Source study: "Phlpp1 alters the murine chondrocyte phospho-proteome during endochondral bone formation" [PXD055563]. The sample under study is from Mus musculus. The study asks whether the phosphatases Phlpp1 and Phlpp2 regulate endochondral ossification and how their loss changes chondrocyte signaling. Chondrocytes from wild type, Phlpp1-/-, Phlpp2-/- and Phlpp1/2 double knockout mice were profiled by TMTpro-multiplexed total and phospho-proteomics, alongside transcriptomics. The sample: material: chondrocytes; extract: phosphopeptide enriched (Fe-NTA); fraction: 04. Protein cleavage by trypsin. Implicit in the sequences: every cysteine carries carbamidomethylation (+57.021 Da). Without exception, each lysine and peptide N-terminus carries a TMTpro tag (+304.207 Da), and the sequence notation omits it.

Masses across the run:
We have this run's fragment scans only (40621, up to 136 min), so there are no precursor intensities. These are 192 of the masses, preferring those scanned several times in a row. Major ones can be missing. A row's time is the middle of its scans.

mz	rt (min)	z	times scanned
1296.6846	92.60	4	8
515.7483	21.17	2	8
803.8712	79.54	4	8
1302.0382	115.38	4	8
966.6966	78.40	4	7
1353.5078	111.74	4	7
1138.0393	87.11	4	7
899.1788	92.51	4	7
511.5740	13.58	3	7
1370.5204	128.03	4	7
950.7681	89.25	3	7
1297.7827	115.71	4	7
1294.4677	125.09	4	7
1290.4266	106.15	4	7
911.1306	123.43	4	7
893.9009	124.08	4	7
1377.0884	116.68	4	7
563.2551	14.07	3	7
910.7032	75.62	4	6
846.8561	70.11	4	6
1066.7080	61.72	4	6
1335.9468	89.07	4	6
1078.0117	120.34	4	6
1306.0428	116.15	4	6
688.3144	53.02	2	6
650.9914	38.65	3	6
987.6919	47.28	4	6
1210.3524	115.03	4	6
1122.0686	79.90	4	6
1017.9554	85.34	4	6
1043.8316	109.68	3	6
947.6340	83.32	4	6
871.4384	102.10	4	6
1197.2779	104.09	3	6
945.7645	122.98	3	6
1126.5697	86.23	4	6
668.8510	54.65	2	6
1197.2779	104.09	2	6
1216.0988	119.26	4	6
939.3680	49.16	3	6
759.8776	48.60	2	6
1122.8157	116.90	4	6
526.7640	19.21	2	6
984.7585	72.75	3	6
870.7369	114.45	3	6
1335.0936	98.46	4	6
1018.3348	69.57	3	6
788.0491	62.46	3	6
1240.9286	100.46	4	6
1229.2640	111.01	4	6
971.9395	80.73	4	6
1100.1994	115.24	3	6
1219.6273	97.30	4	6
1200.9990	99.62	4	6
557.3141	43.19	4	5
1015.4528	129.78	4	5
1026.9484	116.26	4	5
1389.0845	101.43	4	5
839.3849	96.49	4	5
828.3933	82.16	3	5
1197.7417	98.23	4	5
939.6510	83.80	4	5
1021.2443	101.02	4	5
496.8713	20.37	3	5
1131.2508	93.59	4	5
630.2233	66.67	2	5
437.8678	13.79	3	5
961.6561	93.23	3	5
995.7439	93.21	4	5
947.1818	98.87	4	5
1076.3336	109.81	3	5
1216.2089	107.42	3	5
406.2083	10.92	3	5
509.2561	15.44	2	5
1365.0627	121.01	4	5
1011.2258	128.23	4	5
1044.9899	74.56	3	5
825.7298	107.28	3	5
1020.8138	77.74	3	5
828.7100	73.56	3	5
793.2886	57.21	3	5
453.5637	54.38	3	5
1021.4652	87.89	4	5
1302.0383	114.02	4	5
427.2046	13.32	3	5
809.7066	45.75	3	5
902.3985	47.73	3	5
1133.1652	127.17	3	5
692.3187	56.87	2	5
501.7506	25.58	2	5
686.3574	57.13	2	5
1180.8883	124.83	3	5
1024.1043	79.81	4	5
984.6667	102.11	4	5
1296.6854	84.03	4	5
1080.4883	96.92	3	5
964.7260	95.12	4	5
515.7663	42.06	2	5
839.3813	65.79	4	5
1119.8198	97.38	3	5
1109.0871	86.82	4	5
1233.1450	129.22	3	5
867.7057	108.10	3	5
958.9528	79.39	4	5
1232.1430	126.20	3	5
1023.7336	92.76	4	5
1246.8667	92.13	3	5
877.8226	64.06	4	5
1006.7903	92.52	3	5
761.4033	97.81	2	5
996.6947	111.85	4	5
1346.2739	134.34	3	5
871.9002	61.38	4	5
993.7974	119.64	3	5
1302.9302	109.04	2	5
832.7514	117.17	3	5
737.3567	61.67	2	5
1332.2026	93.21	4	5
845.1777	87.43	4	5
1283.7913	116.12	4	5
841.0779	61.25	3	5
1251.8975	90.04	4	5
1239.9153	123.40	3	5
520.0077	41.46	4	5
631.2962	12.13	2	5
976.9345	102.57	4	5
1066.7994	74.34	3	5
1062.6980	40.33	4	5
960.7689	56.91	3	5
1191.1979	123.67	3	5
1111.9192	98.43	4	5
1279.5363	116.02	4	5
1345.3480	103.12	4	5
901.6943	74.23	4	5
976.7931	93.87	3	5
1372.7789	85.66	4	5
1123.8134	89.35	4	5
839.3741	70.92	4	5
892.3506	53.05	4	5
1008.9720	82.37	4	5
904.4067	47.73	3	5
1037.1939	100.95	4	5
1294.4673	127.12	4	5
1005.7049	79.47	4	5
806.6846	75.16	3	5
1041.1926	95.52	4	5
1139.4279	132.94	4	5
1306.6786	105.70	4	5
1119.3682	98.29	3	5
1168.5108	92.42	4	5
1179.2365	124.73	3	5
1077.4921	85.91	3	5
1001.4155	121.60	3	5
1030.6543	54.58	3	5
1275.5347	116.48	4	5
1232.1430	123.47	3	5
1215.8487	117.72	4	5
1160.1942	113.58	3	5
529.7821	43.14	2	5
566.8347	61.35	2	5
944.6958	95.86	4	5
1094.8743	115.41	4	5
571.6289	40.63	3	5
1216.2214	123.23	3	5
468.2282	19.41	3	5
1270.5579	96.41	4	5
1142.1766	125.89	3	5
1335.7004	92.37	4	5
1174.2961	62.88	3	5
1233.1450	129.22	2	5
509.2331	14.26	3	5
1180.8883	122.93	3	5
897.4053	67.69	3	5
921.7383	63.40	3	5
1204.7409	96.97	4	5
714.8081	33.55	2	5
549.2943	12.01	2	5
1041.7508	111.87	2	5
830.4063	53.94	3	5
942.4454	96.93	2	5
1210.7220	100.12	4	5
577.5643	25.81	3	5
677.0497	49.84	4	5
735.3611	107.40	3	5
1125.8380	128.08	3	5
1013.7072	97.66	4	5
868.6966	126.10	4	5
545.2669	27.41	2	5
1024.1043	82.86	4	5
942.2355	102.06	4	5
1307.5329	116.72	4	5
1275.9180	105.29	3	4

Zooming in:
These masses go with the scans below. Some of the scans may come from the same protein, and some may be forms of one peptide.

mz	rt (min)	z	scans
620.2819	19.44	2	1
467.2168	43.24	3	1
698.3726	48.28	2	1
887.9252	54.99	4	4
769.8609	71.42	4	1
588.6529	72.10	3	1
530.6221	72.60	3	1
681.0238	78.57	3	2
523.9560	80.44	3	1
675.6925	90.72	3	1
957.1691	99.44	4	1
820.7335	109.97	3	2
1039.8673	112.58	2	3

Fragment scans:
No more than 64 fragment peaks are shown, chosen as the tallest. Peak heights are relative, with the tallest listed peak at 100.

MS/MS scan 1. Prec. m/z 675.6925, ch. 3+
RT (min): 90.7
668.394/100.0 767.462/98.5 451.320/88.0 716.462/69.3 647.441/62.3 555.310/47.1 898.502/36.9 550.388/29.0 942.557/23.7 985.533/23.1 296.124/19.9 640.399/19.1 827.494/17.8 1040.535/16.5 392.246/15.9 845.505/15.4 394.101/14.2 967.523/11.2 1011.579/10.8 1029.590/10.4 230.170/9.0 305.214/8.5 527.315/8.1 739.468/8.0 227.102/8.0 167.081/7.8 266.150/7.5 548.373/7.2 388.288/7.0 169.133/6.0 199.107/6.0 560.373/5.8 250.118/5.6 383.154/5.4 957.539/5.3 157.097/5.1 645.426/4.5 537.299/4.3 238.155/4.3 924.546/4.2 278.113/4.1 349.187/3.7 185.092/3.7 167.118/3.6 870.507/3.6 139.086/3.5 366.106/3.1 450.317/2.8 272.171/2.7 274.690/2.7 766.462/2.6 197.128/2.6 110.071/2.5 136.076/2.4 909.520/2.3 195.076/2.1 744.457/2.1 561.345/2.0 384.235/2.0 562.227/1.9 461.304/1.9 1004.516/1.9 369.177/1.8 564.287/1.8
Assignments: 668.394 b(3) | 767.462 b(4) | 451.320 y(1) | 716.462 y(4)-H3PO4 | 647.441 y(3) | 555.310 b(2) | 898.502 b(5) | 550.388 y(2) | 942.557 y(6)-H3PO4 | 985.533 b(6) | 640.399 a(3) | 1040.535 y(6) | 392.246 b(1) | 845.505 y(5)-H3PO4 | 394.101 internal PES(ph) | 967.523 b(6)-H2O | 1029.590 y(7)-H3PO4 | 305.214 whole tag | 527.315 a(2) | 739.468 a(4) | 227.102 internal PE | 167.081 internal SP-H2O | 169.133 internal PV-CO | 199.107 internal PE-CO | 957.539 a(6) | 157.097 internal SP-CO | 537.299 b(2)-H2O | 185.092 internal SP | 870.507 a(5) | 197.128 internal PV | 136.076 imm Y | 564.287 y(7)++
Top hit: SYIVMSPES(ph)PVK (very high)
Protein: Zinc finger and BTB domain-containing protein 44 (Zbtb44, Q8R0A2)

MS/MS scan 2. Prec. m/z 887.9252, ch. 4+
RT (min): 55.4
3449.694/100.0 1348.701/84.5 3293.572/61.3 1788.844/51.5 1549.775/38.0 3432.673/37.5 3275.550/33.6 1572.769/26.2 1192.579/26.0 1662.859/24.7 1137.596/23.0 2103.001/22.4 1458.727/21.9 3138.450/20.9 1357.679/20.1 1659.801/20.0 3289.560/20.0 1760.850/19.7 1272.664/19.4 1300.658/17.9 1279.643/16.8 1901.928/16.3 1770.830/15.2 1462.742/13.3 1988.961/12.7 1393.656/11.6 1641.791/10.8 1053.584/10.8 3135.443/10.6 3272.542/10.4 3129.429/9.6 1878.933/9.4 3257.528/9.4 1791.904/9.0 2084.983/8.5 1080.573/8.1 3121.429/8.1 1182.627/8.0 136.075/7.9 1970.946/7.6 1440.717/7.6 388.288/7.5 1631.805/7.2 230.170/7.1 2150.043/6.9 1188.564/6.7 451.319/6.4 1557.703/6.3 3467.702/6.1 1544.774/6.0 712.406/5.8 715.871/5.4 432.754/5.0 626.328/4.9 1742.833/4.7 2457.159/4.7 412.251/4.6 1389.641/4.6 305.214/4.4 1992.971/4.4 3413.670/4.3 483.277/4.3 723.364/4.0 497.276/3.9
Assignments: 1348.701 y(9)-H3PO4 | 1788.844 b(14) | 1549.775 y(11)-H3PO4 | 1572.769 b(12) | 1662.859 y(12)-H3PO4 | 1137.596 b(8) | 2103.001 b(17) | 1458.727 b(11) | 1357.679 b(10) | 1659.801 b(13) | 1760.850 y(12) | 1272.664 a(9) | 1300.658 b(9) | 1901.928 b(15) | 1770.830 b(14)-H2O | 1462.742 y(10)-H3PO4 | 1988.961 b(16) | 1641.791 b(13)-H2O | 1053.584 y(6) | 1878.933 y(14)-H3PO4 | 1791.904 y(13)-H3PO4 | 2084.983 b(17)-H2O | 1080.573 b(7) | 1182.627 y(7) | 136.075 imm Y | 1970.946 b(16)-H2O | 1440.717 b(11)-H2O | 1631.805 a(13) | 451.319 y(1) | 1544.774 a(12) | 712.406 b(4)-NH3 | 626.328 y(8)-H3PO4++ | 1742.833 y(12)-H2O | 412.251 y(4)++ | 305.214 whole tag | 1992.971 y(15)-H3PO4 | 497.276 b(6)++
Top hit: RGPNYTSGYGTNSELSNPS(ph)ETESERK (very high)
Protein: RNA-binding protein FXR1 (Fxr1, Q61584)

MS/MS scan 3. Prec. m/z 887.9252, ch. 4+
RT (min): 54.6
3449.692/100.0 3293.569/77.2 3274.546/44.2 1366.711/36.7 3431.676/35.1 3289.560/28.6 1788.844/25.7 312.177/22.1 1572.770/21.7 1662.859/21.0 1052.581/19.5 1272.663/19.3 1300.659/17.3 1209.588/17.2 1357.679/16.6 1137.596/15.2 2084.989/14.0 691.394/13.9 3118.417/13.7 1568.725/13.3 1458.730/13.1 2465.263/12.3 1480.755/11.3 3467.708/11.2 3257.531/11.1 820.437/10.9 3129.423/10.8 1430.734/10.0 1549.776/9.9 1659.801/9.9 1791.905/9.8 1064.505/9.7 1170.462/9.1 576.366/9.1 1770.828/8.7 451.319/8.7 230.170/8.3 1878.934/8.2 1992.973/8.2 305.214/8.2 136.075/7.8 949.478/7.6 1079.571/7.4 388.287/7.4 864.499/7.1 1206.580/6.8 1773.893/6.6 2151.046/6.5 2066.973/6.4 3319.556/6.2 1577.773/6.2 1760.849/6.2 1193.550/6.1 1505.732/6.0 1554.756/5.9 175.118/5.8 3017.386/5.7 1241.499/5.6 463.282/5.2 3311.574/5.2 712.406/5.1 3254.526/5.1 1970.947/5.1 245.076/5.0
The same precursor as scan 2. A modification may sit on another residue here, which would move the fragments between the two sites. Recurring here: scan 2's b(9), b(10), b(11), b(12), b(13), b(14), y(1) and y(12).
Assignments: 1366.711 y(9) | 1788.844 b(14) | 1572.770 b(12) | 1662.859 y(12)-H3PO4 | 1272.663 a(9) | 1300.659 b(9) | 1357.679 b(10) | 1137.596 b(8) | 2084.989 b(17)-H3PO4 | 1458.730 b(11) | 1480.755 y(10) | 1430.734 a(11) | 1549.776 y(11)-H3PO4 | 1659.801 b(13) | 1791.905 y(13)-H3PO4 | 1770.828 b(14)-H2O | 451.319 y(1) | 1878.934 y(14)-H3PO4 | 1992.973 y(15)-H3PO4 | 305.214 whole tag | 136.075 imm Y | 2151.046 y(17)-H3PO4 | 1760.849 y(12) | 1554.756 b(12)-H2O | 712.406 b(4)-NH3 | 1970.947 b(16)-H3PO4
Top hit: RGPNYTSGYGTNSELS(ph)NPSETESERK (high)
Protein: RNA-binding protein FXR1 (Fxr1, Q61584)

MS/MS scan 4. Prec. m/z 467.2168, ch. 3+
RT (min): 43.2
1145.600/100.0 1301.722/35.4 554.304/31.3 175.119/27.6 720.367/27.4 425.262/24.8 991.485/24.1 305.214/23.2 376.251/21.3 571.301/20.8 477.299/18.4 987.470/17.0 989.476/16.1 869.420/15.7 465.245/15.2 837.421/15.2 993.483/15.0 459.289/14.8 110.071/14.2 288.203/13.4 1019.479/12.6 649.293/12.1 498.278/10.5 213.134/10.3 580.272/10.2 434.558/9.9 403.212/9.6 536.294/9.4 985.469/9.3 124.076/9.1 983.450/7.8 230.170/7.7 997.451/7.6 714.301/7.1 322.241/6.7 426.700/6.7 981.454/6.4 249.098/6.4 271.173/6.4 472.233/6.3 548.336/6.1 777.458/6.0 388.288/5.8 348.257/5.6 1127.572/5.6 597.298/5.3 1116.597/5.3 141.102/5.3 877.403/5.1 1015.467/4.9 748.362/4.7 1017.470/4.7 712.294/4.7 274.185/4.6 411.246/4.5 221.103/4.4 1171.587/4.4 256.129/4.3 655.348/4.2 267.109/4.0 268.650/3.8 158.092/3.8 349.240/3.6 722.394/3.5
Assignments: 554.304 y(4) | 175.119 y(1) | 425.262 y(3) | 305.214 whole tag | 465.245 b(1) | 837.421 y(7)-H3PO4 | 110.071 imm H | 288.203 y(2) | 649.293 b(3)-H3PO4 | 213.134 y(3)++ | 580.272 b(2) | 434.558 prec-H3PO4+++ | 536.294 y(4)-H2O | 271.173 y(2)-NH3 | 877.403 b(5)-H3PO4 | 748.362 b(4)-H3PO4 | 268.650 y(4)-H2O++ | 158.092 y(1)-NH3 | 722.394 y(6)-H3PO4
Top hit: CDS(ph)VEHLR (very high)
Protein: SH3 domain-binding protein 5-like (Sh3bp5l, Q99LH9)

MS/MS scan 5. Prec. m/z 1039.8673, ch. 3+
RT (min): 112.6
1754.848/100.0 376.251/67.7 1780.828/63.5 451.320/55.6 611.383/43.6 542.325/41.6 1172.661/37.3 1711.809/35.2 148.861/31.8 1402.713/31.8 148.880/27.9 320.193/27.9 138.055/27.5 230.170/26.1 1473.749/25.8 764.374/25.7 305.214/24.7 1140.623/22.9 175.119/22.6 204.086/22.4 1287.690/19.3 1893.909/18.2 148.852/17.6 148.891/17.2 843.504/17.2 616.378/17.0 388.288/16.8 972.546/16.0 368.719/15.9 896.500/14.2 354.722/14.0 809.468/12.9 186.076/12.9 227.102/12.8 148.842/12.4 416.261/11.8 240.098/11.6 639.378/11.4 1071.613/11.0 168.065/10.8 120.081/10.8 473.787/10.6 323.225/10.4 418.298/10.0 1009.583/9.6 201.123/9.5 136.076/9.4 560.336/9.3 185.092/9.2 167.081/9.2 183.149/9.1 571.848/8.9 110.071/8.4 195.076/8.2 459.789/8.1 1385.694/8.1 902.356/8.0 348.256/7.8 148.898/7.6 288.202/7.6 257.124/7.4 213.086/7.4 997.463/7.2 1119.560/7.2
Assignments: 376.251 b(1) | 542.325 b(3)-H2O | 1172.661 y(10) | 1402.713 y(12) | 1473.749 y(13) | 305.214 whole tag | 175.119 y(1) | 1287.690 y(11) | 843.504 y(7) | 616.378 y(5) | 972.546 y(8) | 416.261 y(3) | 639.378 b(4)-H2O | 1071.613 y(9) | 560.336 b(3) | 1385.694 y(12)-NH3 | 348.256 a(1) | 288.202 y(2)
Top hit: APSPPPLLT(ph)EQQAN(deam)DTVENLSIQLR selected as M+1 (high)
Protein: Disks large homolog 5 (Dlg5, E9Q9R9)

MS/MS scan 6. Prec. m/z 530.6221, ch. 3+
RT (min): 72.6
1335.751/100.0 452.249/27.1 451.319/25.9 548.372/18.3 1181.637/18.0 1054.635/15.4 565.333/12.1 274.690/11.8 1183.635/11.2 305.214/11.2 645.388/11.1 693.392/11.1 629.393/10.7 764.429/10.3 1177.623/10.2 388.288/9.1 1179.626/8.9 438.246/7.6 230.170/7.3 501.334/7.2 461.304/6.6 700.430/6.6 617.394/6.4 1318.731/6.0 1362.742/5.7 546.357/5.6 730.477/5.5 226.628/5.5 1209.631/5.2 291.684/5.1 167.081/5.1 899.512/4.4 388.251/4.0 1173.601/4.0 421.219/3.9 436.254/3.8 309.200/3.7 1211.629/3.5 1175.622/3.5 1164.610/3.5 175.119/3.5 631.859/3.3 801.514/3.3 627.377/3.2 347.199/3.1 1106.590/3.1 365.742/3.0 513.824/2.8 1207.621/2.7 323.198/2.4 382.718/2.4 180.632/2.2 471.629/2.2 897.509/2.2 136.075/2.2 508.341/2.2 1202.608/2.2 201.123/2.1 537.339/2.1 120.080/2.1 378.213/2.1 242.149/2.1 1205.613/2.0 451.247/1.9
Assignments: 452.249 b(1) | 451.319 y(1) | 565.333 b(2) | 305.214 whole tag | 693.392 b(3) | 629.393 b(3)-CH4SO | 501.334 b(2)-CH4SO | 291.684 y(2)++ | 347.199 y(3)-H2O++ | 537.339 a(2)
Top hit: M(ox)LQEGEMK (very high)
Protein: G kinase-anchoring protein 1 (Gkap1, Q9JMB0)

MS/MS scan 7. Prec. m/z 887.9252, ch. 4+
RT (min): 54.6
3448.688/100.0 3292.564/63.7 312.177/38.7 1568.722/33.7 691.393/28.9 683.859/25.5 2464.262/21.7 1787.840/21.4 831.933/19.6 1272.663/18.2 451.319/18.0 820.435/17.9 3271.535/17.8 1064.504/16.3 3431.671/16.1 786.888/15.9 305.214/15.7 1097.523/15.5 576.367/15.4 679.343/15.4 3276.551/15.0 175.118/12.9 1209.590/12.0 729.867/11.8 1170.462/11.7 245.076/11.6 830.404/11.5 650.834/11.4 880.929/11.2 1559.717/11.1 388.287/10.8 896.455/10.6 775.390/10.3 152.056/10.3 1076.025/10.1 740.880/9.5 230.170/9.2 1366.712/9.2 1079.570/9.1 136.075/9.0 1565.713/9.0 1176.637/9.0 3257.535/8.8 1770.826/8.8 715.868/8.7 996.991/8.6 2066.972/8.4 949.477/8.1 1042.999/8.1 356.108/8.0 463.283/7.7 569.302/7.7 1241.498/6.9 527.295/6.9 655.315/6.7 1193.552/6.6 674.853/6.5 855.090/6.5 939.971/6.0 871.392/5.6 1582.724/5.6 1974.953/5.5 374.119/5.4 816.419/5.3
Assignments: 683.859 y(9)++ | 831.933 y(12)-H3PO4++ | 451.319 y(1) | 786.888 b(12)++ | 305.214 whole tag | 679.343 b(10)++ | 729.867 b(11)++ | 830.404 b(13)++ | 650.834 b(9)++ | 880.929 y(12)++ | 896.455 y(13)-H3PO4++ | 775.390 y(11)-H3PO4++ | 1076.025 y(17)-H3PO4++ | 740.880 y(10)++ | 1366.712 y(9) | 136.075 imm Y | 1770.826 b(14)-H2O | 996.991 y(15)-H3PO4++ | 1042.999 b(17)-H3PO4++ | 569.302 b(8)++ | 527.295 y(6)++ | 674.853 y(9)-H2O++ | 939.971 y(14)-H3PO4++
Top hit: RGPNYTSGYGTNSELS(ph)NPSETESERK (high)
Protein: RNA-binding protein FXR1 (Fxr1, Q61584)

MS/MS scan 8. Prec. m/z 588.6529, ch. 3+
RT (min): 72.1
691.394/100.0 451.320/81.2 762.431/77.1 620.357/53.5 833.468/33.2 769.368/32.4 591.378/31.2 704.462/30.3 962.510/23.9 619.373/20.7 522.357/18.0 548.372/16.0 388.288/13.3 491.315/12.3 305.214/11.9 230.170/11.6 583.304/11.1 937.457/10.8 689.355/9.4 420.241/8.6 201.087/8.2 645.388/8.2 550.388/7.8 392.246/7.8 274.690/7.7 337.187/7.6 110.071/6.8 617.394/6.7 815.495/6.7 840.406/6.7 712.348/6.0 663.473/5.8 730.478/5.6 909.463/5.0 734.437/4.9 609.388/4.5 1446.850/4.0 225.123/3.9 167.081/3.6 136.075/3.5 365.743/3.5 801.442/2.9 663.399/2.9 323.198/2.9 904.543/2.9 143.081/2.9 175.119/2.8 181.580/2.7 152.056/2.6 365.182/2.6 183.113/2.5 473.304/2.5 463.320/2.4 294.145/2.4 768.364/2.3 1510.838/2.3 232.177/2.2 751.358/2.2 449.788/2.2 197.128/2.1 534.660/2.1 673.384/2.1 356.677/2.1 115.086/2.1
Assignments: 691.394 b(4) | 451.320 y(1) | 762.431 b(5) | 620.357 b(3) | 833.468 b(6) | 591.378 y(3)-H3PO4 | 704.462 y(4)-H3PO4 | 962.510 b(7) | 522.357 y(2) | 491.315 b(2) | 305.214 whole tag | 689.355 y(3) | 201.087 internal EA | 392.246 b(1) | 734.437 a(5) | 663.399 a(4) | 904.543 y(6)-H3PO4 | 143.081 internal AA | 473.304 b(2)-H2O | 463.320 a(2) | 673.384 b(4)-H2O | 115.086 internal AA-CO
Top hit: SVEAAAELS(ph)AK (very high)
Protein: Ptms protein (Ptms, Q66JR8)

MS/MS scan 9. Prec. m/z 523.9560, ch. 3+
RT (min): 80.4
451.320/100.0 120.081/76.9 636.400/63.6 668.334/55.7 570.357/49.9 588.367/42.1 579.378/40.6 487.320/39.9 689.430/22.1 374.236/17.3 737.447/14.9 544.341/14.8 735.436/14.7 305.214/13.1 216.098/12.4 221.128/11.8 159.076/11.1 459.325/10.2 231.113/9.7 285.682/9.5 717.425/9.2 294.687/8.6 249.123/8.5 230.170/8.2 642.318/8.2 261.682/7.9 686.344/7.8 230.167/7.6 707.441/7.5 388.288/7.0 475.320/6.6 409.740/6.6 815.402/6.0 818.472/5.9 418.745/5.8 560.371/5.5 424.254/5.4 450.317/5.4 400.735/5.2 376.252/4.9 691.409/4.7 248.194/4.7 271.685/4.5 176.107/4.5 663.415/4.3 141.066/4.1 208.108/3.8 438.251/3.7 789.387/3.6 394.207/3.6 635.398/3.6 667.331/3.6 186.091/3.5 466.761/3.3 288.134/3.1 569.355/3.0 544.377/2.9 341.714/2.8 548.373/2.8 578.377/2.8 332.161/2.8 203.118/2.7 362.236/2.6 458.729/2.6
Assignments: 451.320 y(1) | 120.081 imm F | 636.400 y(4) | 668.334 b(3)-H2O | 588.367 b(3)-H3PO4 | 579.378 y(3) | 487.320 b(2)-H3PO4 | 737.447 y(5) | 735.436 b(4)-H3PO4 | 305.214 whole tag | 216.098 internal TGG | 221.128 internal TF-CO | 159.076 internal TG | 231.113 internal TF-H2O | 249.123 internal TF | 261.682 y(2)++ | 686.344 b(3) | 815.402 b(4)-H2O | 141.066 internal TG-H2O
Top hit: S(ph)LTFTGGAK (very high)
Protein: Ras association domain-containing protein 8 (Rassf8, Q8CJ96)

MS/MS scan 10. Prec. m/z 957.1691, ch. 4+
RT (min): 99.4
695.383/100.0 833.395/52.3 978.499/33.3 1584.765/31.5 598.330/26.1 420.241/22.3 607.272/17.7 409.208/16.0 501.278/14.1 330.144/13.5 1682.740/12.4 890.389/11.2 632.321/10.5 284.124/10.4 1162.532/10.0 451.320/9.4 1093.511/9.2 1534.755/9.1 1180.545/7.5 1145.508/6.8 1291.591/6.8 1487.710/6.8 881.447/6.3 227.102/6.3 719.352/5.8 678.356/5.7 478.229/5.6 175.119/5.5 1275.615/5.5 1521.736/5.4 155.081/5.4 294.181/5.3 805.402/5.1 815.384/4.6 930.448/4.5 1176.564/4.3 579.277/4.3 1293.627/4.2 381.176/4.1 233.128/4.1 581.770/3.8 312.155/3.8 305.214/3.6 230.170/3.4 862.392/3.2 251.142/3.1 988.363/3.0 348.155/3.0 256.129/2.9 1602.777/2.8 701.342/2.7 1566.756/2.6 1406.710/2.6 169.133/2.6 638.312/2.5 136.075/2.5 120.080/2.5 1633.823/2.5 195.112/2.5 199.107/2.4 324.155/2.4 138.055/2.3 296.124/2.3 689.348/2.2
Assignments: 833.395 b(5) | 420.241 b(1) | 330.144 internal PYS-H2O | 632.321 b(3) | 1162.532 b(8)-H2O | 1093.511 b(7) | 1180.545 b(8) | 719.352 b(4) | 478.229 y(4) | 175.119 y(1) | 1275.615 b(9)-H2O | 1521.736 b(11) | 805.402 a(5) | 815.384 b(5)-H2O | 930.448 b(6) | 1293.627 b(9) | 305.214 whole tag | 348.155 internal PYS | 701.342 b(4)-H2O | 1406.710 b(10) | 136.075 imm Y | 689.348 internal PYSLLD
Top hit: DPDSNPYSLLDNTESDQTADTDASESHHSTN(deam)R selected as M+1 (moderate); or DPDSNPYSLLDN(deam)TESDQTADTDASESHHSTNR selected as M+1 (very low)
Protein: RNA-binding protein FXR1 (Fxr1, Q61584)

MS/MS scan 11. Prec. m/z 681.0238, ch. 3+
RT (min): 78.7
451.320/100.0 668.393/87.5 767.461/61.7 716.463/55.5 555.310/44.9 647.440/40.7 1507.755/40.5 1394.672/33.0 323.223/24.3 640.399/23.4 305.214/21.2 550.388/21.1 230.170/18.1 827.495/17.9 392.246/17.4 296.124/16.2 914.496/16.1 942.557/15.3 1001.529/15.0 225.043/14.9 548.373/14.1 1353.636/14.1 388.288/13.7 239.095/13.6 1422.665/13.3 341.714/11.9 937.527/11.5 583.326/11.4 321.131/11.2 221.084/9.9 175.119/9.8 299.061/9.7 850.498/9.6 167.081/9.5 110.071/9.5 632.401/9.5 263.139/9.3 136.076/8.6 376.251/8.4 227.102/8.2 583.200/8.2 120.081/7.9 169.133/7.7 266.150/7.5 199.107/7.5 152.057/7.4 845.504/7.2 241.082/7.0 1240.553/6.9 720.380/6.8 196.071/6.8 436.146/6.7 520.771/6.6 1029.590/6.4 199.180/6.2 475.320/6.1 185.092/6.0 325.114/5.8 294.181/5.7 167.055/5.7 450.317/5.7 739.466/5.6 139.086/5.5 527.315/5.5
Relative to scan 1, this peptide measures about 15.99 Da heavier. The peaks in common include scan 1's b(1), b(2), b(3), b(4), y(1), y(2) and y(3). Shifted by that mass: that scan's b(5) to 914.496, b(6) to 1001.529.
Assignments: 451.320 y(1) | 668.393 b(3) | 767.461 b(4) | 716.463 y(4)-H3PO4 | 555.310 b(2) | 647.440 y(3) | 640.399 a(3) | 305.214 whole tag | 550.388 y(2) | 392.246 b(1) | 914.496 b(5) | 942.557 y(6)-H3PO4 | 1001.529 b(6) | 937.527 b(6)-CH4SO | 850.498 b(5)-CH4SO | 167.081 internal SP-H2O | 136.076 imm Y | 227.102 internal PE | 199.107 internal PE-CO | 845.504 y(5)-H3PO4 | 520.771 y(6)++ | 1029.590 y(7)-H3PO4 | 185.092 internal SP | 739.466 a(4) | 527.315 a(2)
Top hit: SYIVM(ox)SPES(ph)PVK (very high)
Protein: Zinc finger and BTB domain-containing protein 44 (Zbtb44, Q8R0A2)

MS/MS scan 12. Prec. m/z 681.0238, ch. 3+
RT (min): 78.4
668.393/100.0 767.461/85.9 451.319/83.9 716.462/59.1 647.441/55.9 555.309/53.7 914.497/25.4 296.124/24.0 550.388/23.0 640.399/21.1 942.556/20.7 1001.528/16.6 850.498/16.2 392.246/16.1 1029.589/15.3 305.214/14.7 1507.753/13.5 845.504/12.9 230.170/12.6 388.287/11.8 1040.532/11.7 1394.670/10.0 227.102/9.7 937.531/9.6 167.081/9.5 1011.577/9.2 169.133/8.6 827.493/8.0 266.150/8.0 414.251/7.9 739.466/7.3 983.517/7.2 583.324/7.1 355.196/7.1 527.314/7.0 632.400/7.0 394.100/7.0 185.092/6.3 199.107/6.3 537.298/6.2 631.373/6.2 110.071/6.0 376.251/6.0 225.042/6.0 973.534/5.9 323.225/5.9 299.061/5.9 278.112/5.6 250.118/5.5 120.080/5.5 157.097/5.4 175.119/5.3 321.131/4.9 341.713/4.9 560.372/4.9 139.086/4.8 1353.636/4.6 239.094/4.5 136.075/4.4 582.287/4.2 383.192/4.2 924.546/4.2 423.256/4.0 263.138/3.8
The same precursor as scan 11 and at about the same time. The peaks in common include scan 11's b(2), b(3), b(4), b(5), b(6), y(1), y(2) and y(3).
Assignments: 668.393 b(3) | 767.461 b(4) | 451.319 y(1) | 716.462 y(4)-H3PO4 | 647.441 y(3) | 555.309 b(2) | 914.497 b(5) | 550.388 y(2) | 640.399 a(3) | 942.556 y(6)-H3PO4 | 1001.528 b(6) | 850.498 b(5)-CH4SO | 392.246 b(1) | 1029.589 y(7)-H3PO4 | 305.214 whole tag | 845.504 y(5)-H3PO4 | 1040.532 y(6) | 227.102 internal PE | 937.531 b(6)-CH4SO | 167.081 internal SP-H2O | 739.466 a(4) | 983.517 b(6)-H2O | 527.314 a(2) | 394.100 internal PES(ph) | 185.092 internal SP | 199.107 internal PE-CO | 537.298 b(2)-H2O | 973.534 a(6) | 157.097 internal SP-CO | 136.075 imm Y | 423.256 y(5)-H3PO4++
Top hit: SYIVM(ox)SPES(ph)PVK (very high)
Protein: Zinc finger and BTB domain-containing protein 44 (Zbtb44, Q8R0A2)

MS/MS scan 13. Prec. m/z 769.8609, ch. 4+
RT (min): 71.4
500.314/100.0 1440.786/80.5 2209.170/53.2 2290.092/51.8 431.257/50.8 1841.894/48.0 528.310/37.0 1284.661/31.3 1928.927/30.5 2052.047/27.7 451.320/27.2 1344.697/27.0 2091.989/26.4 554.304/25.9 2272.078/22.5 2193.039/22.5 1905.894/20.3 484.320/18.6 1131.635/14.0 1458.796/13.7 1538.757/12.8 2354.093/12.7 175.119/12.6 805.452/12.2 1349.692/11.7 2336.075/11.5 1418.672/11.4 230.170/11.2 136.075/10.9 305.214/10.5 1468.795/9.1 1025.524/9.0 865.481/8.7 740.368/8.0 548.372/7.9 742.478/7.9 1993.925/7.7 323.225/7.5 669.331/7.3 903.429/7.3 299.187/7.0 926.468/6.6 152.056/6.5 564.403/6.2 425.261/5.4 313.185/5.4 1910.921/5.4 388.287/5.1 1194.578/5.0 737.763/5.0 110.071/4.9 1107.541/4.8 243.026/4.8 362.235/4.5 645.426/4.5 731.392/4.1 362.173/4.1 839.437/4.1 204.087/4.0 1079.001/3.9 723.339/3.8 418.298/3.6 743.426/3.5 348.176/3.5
Assignments: 2290.092 y(20)-CH4SO | 431.257 b(2)-H3PO4 | 1841.894 y(16)-CH4SO | 528.310 b(3)-H3PO4 | 1928.927 y(17)-CH4SO | 2091.989 y(18)-CH4SO | 554.304 y(4) | 2193.039 y(19)-CH4SO | 1905.894 y(16) | 2354.093 y(20) | 175.119 y(1) | 2336.075 y(20)-H2O | 1418.672 y(12) | 136.075 imm Y | 305.214 whole tag | 740.368 y(6) | 669.331 y(5) | 903.429 b(6)-H2O | 926.468 y(8) | 425.261 y(3) | 110.071 imm H | 362.235 b(1) | 362.173 y(6)-NH3++ | 839.437 y(7) | 723.339 b(4)
Top hit: GS(ph)PPPTYSPSM(ox)RPTYMSVADEHLR (high); or GS(ph)PPPTYSPSMRPTYM(ox)SVADEHLR (very low)
These differ only in where the modification sits.
Protein: Protein tweety homolog 2 (Ttyh2, Q3TH73)

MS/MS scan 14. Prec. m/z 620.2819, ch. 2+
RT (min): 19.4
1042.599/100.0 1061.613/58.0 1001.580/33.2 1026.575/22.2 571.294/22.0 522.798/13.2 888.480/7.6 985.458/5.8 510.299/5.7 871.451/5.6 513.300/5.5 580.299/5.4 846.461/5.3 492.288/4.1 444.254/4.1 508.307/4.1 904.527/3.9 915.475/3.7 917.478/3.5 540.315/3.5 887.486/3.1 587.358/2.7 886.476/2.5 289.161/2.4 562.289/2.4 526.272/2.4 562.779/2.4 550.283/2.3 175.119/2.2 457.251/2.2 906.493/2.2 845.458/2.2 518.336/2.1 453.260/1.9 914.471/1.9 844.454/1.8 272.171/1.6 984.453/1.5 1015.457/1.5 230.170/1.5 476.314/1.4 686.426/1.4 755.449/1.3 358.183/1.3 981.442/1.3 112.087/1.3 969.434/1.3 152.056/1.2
Assignments: 571.294 prec-H3PO4++ | 587.358 b(3)-H3PO4 | 289.161 y(3) | 175.119 y(1) | 457.251 y(5)-H3PO4 | 518.336 b(2) | 686.426 b(4)-H3PO4 | 358.183 y(4)-H3PO4 | 112.087 imm R-NH3
Top hit: GRS(ph)VS(ph)GGR (high)
Protein: RNA-binding protein FXR1 (Fxr1, Q61584)

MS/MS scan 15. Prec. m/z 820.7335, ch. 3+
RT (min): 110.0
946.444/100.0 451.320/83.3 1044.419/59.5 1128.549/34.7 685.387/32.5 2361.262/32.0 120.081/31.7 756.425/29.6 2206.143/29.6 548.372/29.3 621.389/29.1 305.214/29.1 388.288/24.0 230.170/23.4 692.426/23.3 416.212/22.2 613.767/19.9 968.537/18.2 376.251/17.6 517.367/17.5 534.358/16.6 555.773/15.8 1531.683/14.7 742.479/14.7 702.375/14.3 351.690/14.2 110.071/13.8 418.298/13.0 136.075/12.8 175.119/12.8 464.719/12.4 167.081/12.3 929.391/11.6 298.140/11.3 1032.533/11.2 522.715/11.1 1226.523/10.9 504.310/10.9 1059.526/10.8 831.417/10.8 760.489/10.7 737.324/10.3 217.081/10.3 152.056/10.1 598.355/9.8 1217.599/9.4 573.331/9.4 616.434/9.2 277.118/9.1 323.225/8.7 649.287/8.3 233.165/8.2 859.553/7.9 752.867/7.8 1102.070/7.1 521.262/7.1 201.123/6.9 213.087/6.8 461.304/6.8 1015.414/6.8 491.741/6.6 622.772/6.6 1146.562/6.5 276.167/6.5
Assignments: 946.444 b(6)-H3PO4 | 451.320 y(1) | 1044.419 b(6) | 685.387 y(3) | 120.081 imm F | 756.425 y(4) | 621.389 y(3)-CH4SO | 305.214 whole tag | 692.426 y(4)-CH4SO | 968.537 y(6)-CH4SO | 376.251 b(1) | 534.358 y(2)-CH4SO | 702.375 b(4)-H3PO4 | 929.391 b(5) | 1032.533 y(6) | 1226.523 b(8)-H2O | 504.310 b(2) | 1059.526 b(7)-H3PO4 | 831.417 b(5)-H3PO4 | 598.355 y(2) | 1217.599 b(9)-H3PO4 | 573.331 b(3)-H3PO4 | 277.118 internal FE | 201.123 internal LS | 1146.562 b(8)-H3PO4
Top hit: AQS(ph)EEDLSALFEASM(ox)K (very high)
Protein: Hydroxyacid-oxoacid transhydrogenase, mitochondrial (Adhfe1, Q8R0N6)

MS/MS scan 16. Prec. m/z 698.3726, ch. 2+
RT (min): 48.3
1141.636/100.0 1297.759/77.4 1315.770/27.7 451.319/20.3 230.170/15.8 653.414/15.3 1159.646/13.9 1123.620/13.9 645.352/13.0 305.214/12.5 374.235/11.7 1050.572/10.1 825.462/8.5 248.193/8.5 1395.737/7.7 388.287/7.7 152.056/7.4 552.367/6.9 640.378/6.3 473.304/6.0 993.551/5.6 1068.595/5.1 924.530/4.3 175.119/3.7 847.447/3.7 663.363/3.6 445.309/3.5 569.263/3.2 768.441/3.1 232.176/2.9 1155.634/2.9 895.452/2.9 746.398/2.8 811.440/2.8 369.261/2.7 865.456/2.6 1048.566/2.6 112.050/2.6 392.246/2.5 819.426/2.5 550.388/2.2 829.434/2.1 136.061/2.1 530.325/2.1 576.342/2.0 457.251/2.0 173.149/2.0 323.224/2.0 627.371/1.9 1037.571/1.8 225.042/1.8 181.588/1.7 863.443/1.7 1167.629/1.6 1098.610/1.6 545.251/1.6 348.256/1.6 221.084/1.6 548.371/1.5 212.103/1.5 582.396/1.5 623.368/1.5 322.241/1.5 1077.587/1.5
Assignments: 451.319 y(1) | 653.414 y(3) | 645.352 b(4)-H3PO4 | 305.214 whole tag | 825.462 y(5) | 1395.737 prec | 552.367 y(2) | 473.304 b(2)-H3PO4 | 924.530 y(6) | 847.447 b(6)-H3PO4 | 768.441 y(4) | 746.398 b(5)-H3PO4 | 530.325 b(3)-H3PO4
Top hit: S(ph)VGDTTK (very high)
Protein: Disks large homolog 5 (Dlg5, E9Q9R9)

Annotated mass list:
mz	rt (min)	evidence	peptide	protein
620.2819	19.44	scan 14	GRS(ph)VS(ph)GGR	Fxr1
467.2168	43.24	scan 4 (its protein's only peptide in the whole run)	CDS(ph)VEHLR	Sh3bp5l (rests on one peptide)
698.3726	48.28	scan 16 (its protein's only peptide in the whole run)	S(ph)VGDTTK	Dlg5 (rests on one peptide)
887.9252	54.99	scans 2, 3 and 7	RGPNYTSGYGTNSELSNPS(ph)ETESERK	Fxr1
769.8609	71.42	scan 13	GS(ph)PPPTYSPSM(ox)RPTYMSVADEHLR (site uncertain)	Ttyh2
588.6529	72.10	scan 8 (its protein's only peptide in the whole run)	SVEAAAELS(ph)AK	Ptms (rests on one peptide)
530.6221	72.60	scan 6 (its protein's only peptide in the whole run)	M(ox)LQEGEMK	Gkap1 (rests on one peptide)
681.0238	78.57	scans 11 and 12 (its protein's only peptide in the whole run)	SYIVM(ox)SPES(ph)PVK	Zbtb44 (rests on one peptide)
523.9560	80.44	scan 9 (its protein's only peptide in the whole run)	S(ph)LTFTGGAK	Rassf8 (rests on one peptide)
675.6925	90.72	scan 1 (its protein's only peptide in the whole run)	SYIVMSPES(ph)PVK	Zbtb44 (rests on one peptide)
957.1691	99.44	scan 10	DPDSNPYSLLDNTESDQTADTDASESHHSTN(deam)R selected as M+1 (uncertain)	Fxr1
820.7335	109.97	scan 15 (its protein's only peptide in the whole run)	AQS(ph)EEDLSALFEASM(ox)K	Adhfe1 (rests on one peptide)
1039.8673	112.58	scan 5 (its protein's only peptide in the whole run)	APSPPPLLT(ph)EQQAN(deam)DTVENLSIQLR selected as M+1	Dlg5 (rests on one peptide)

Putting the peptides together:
- Scans 2, 3, 7, 10 and 14: 3 peptides of RNA-binding protein FXR1 (Fxr1, Q61584). These scans cover residues 420-445, 475-482 and 500-531 of its 677 residues.
- Scans 5 and 16: 2 peptides of Disks large homolog 5 (Dlg5, E9Q9R9). These scans cover residues 130-154 and 1492-1498 of its 1921 residues.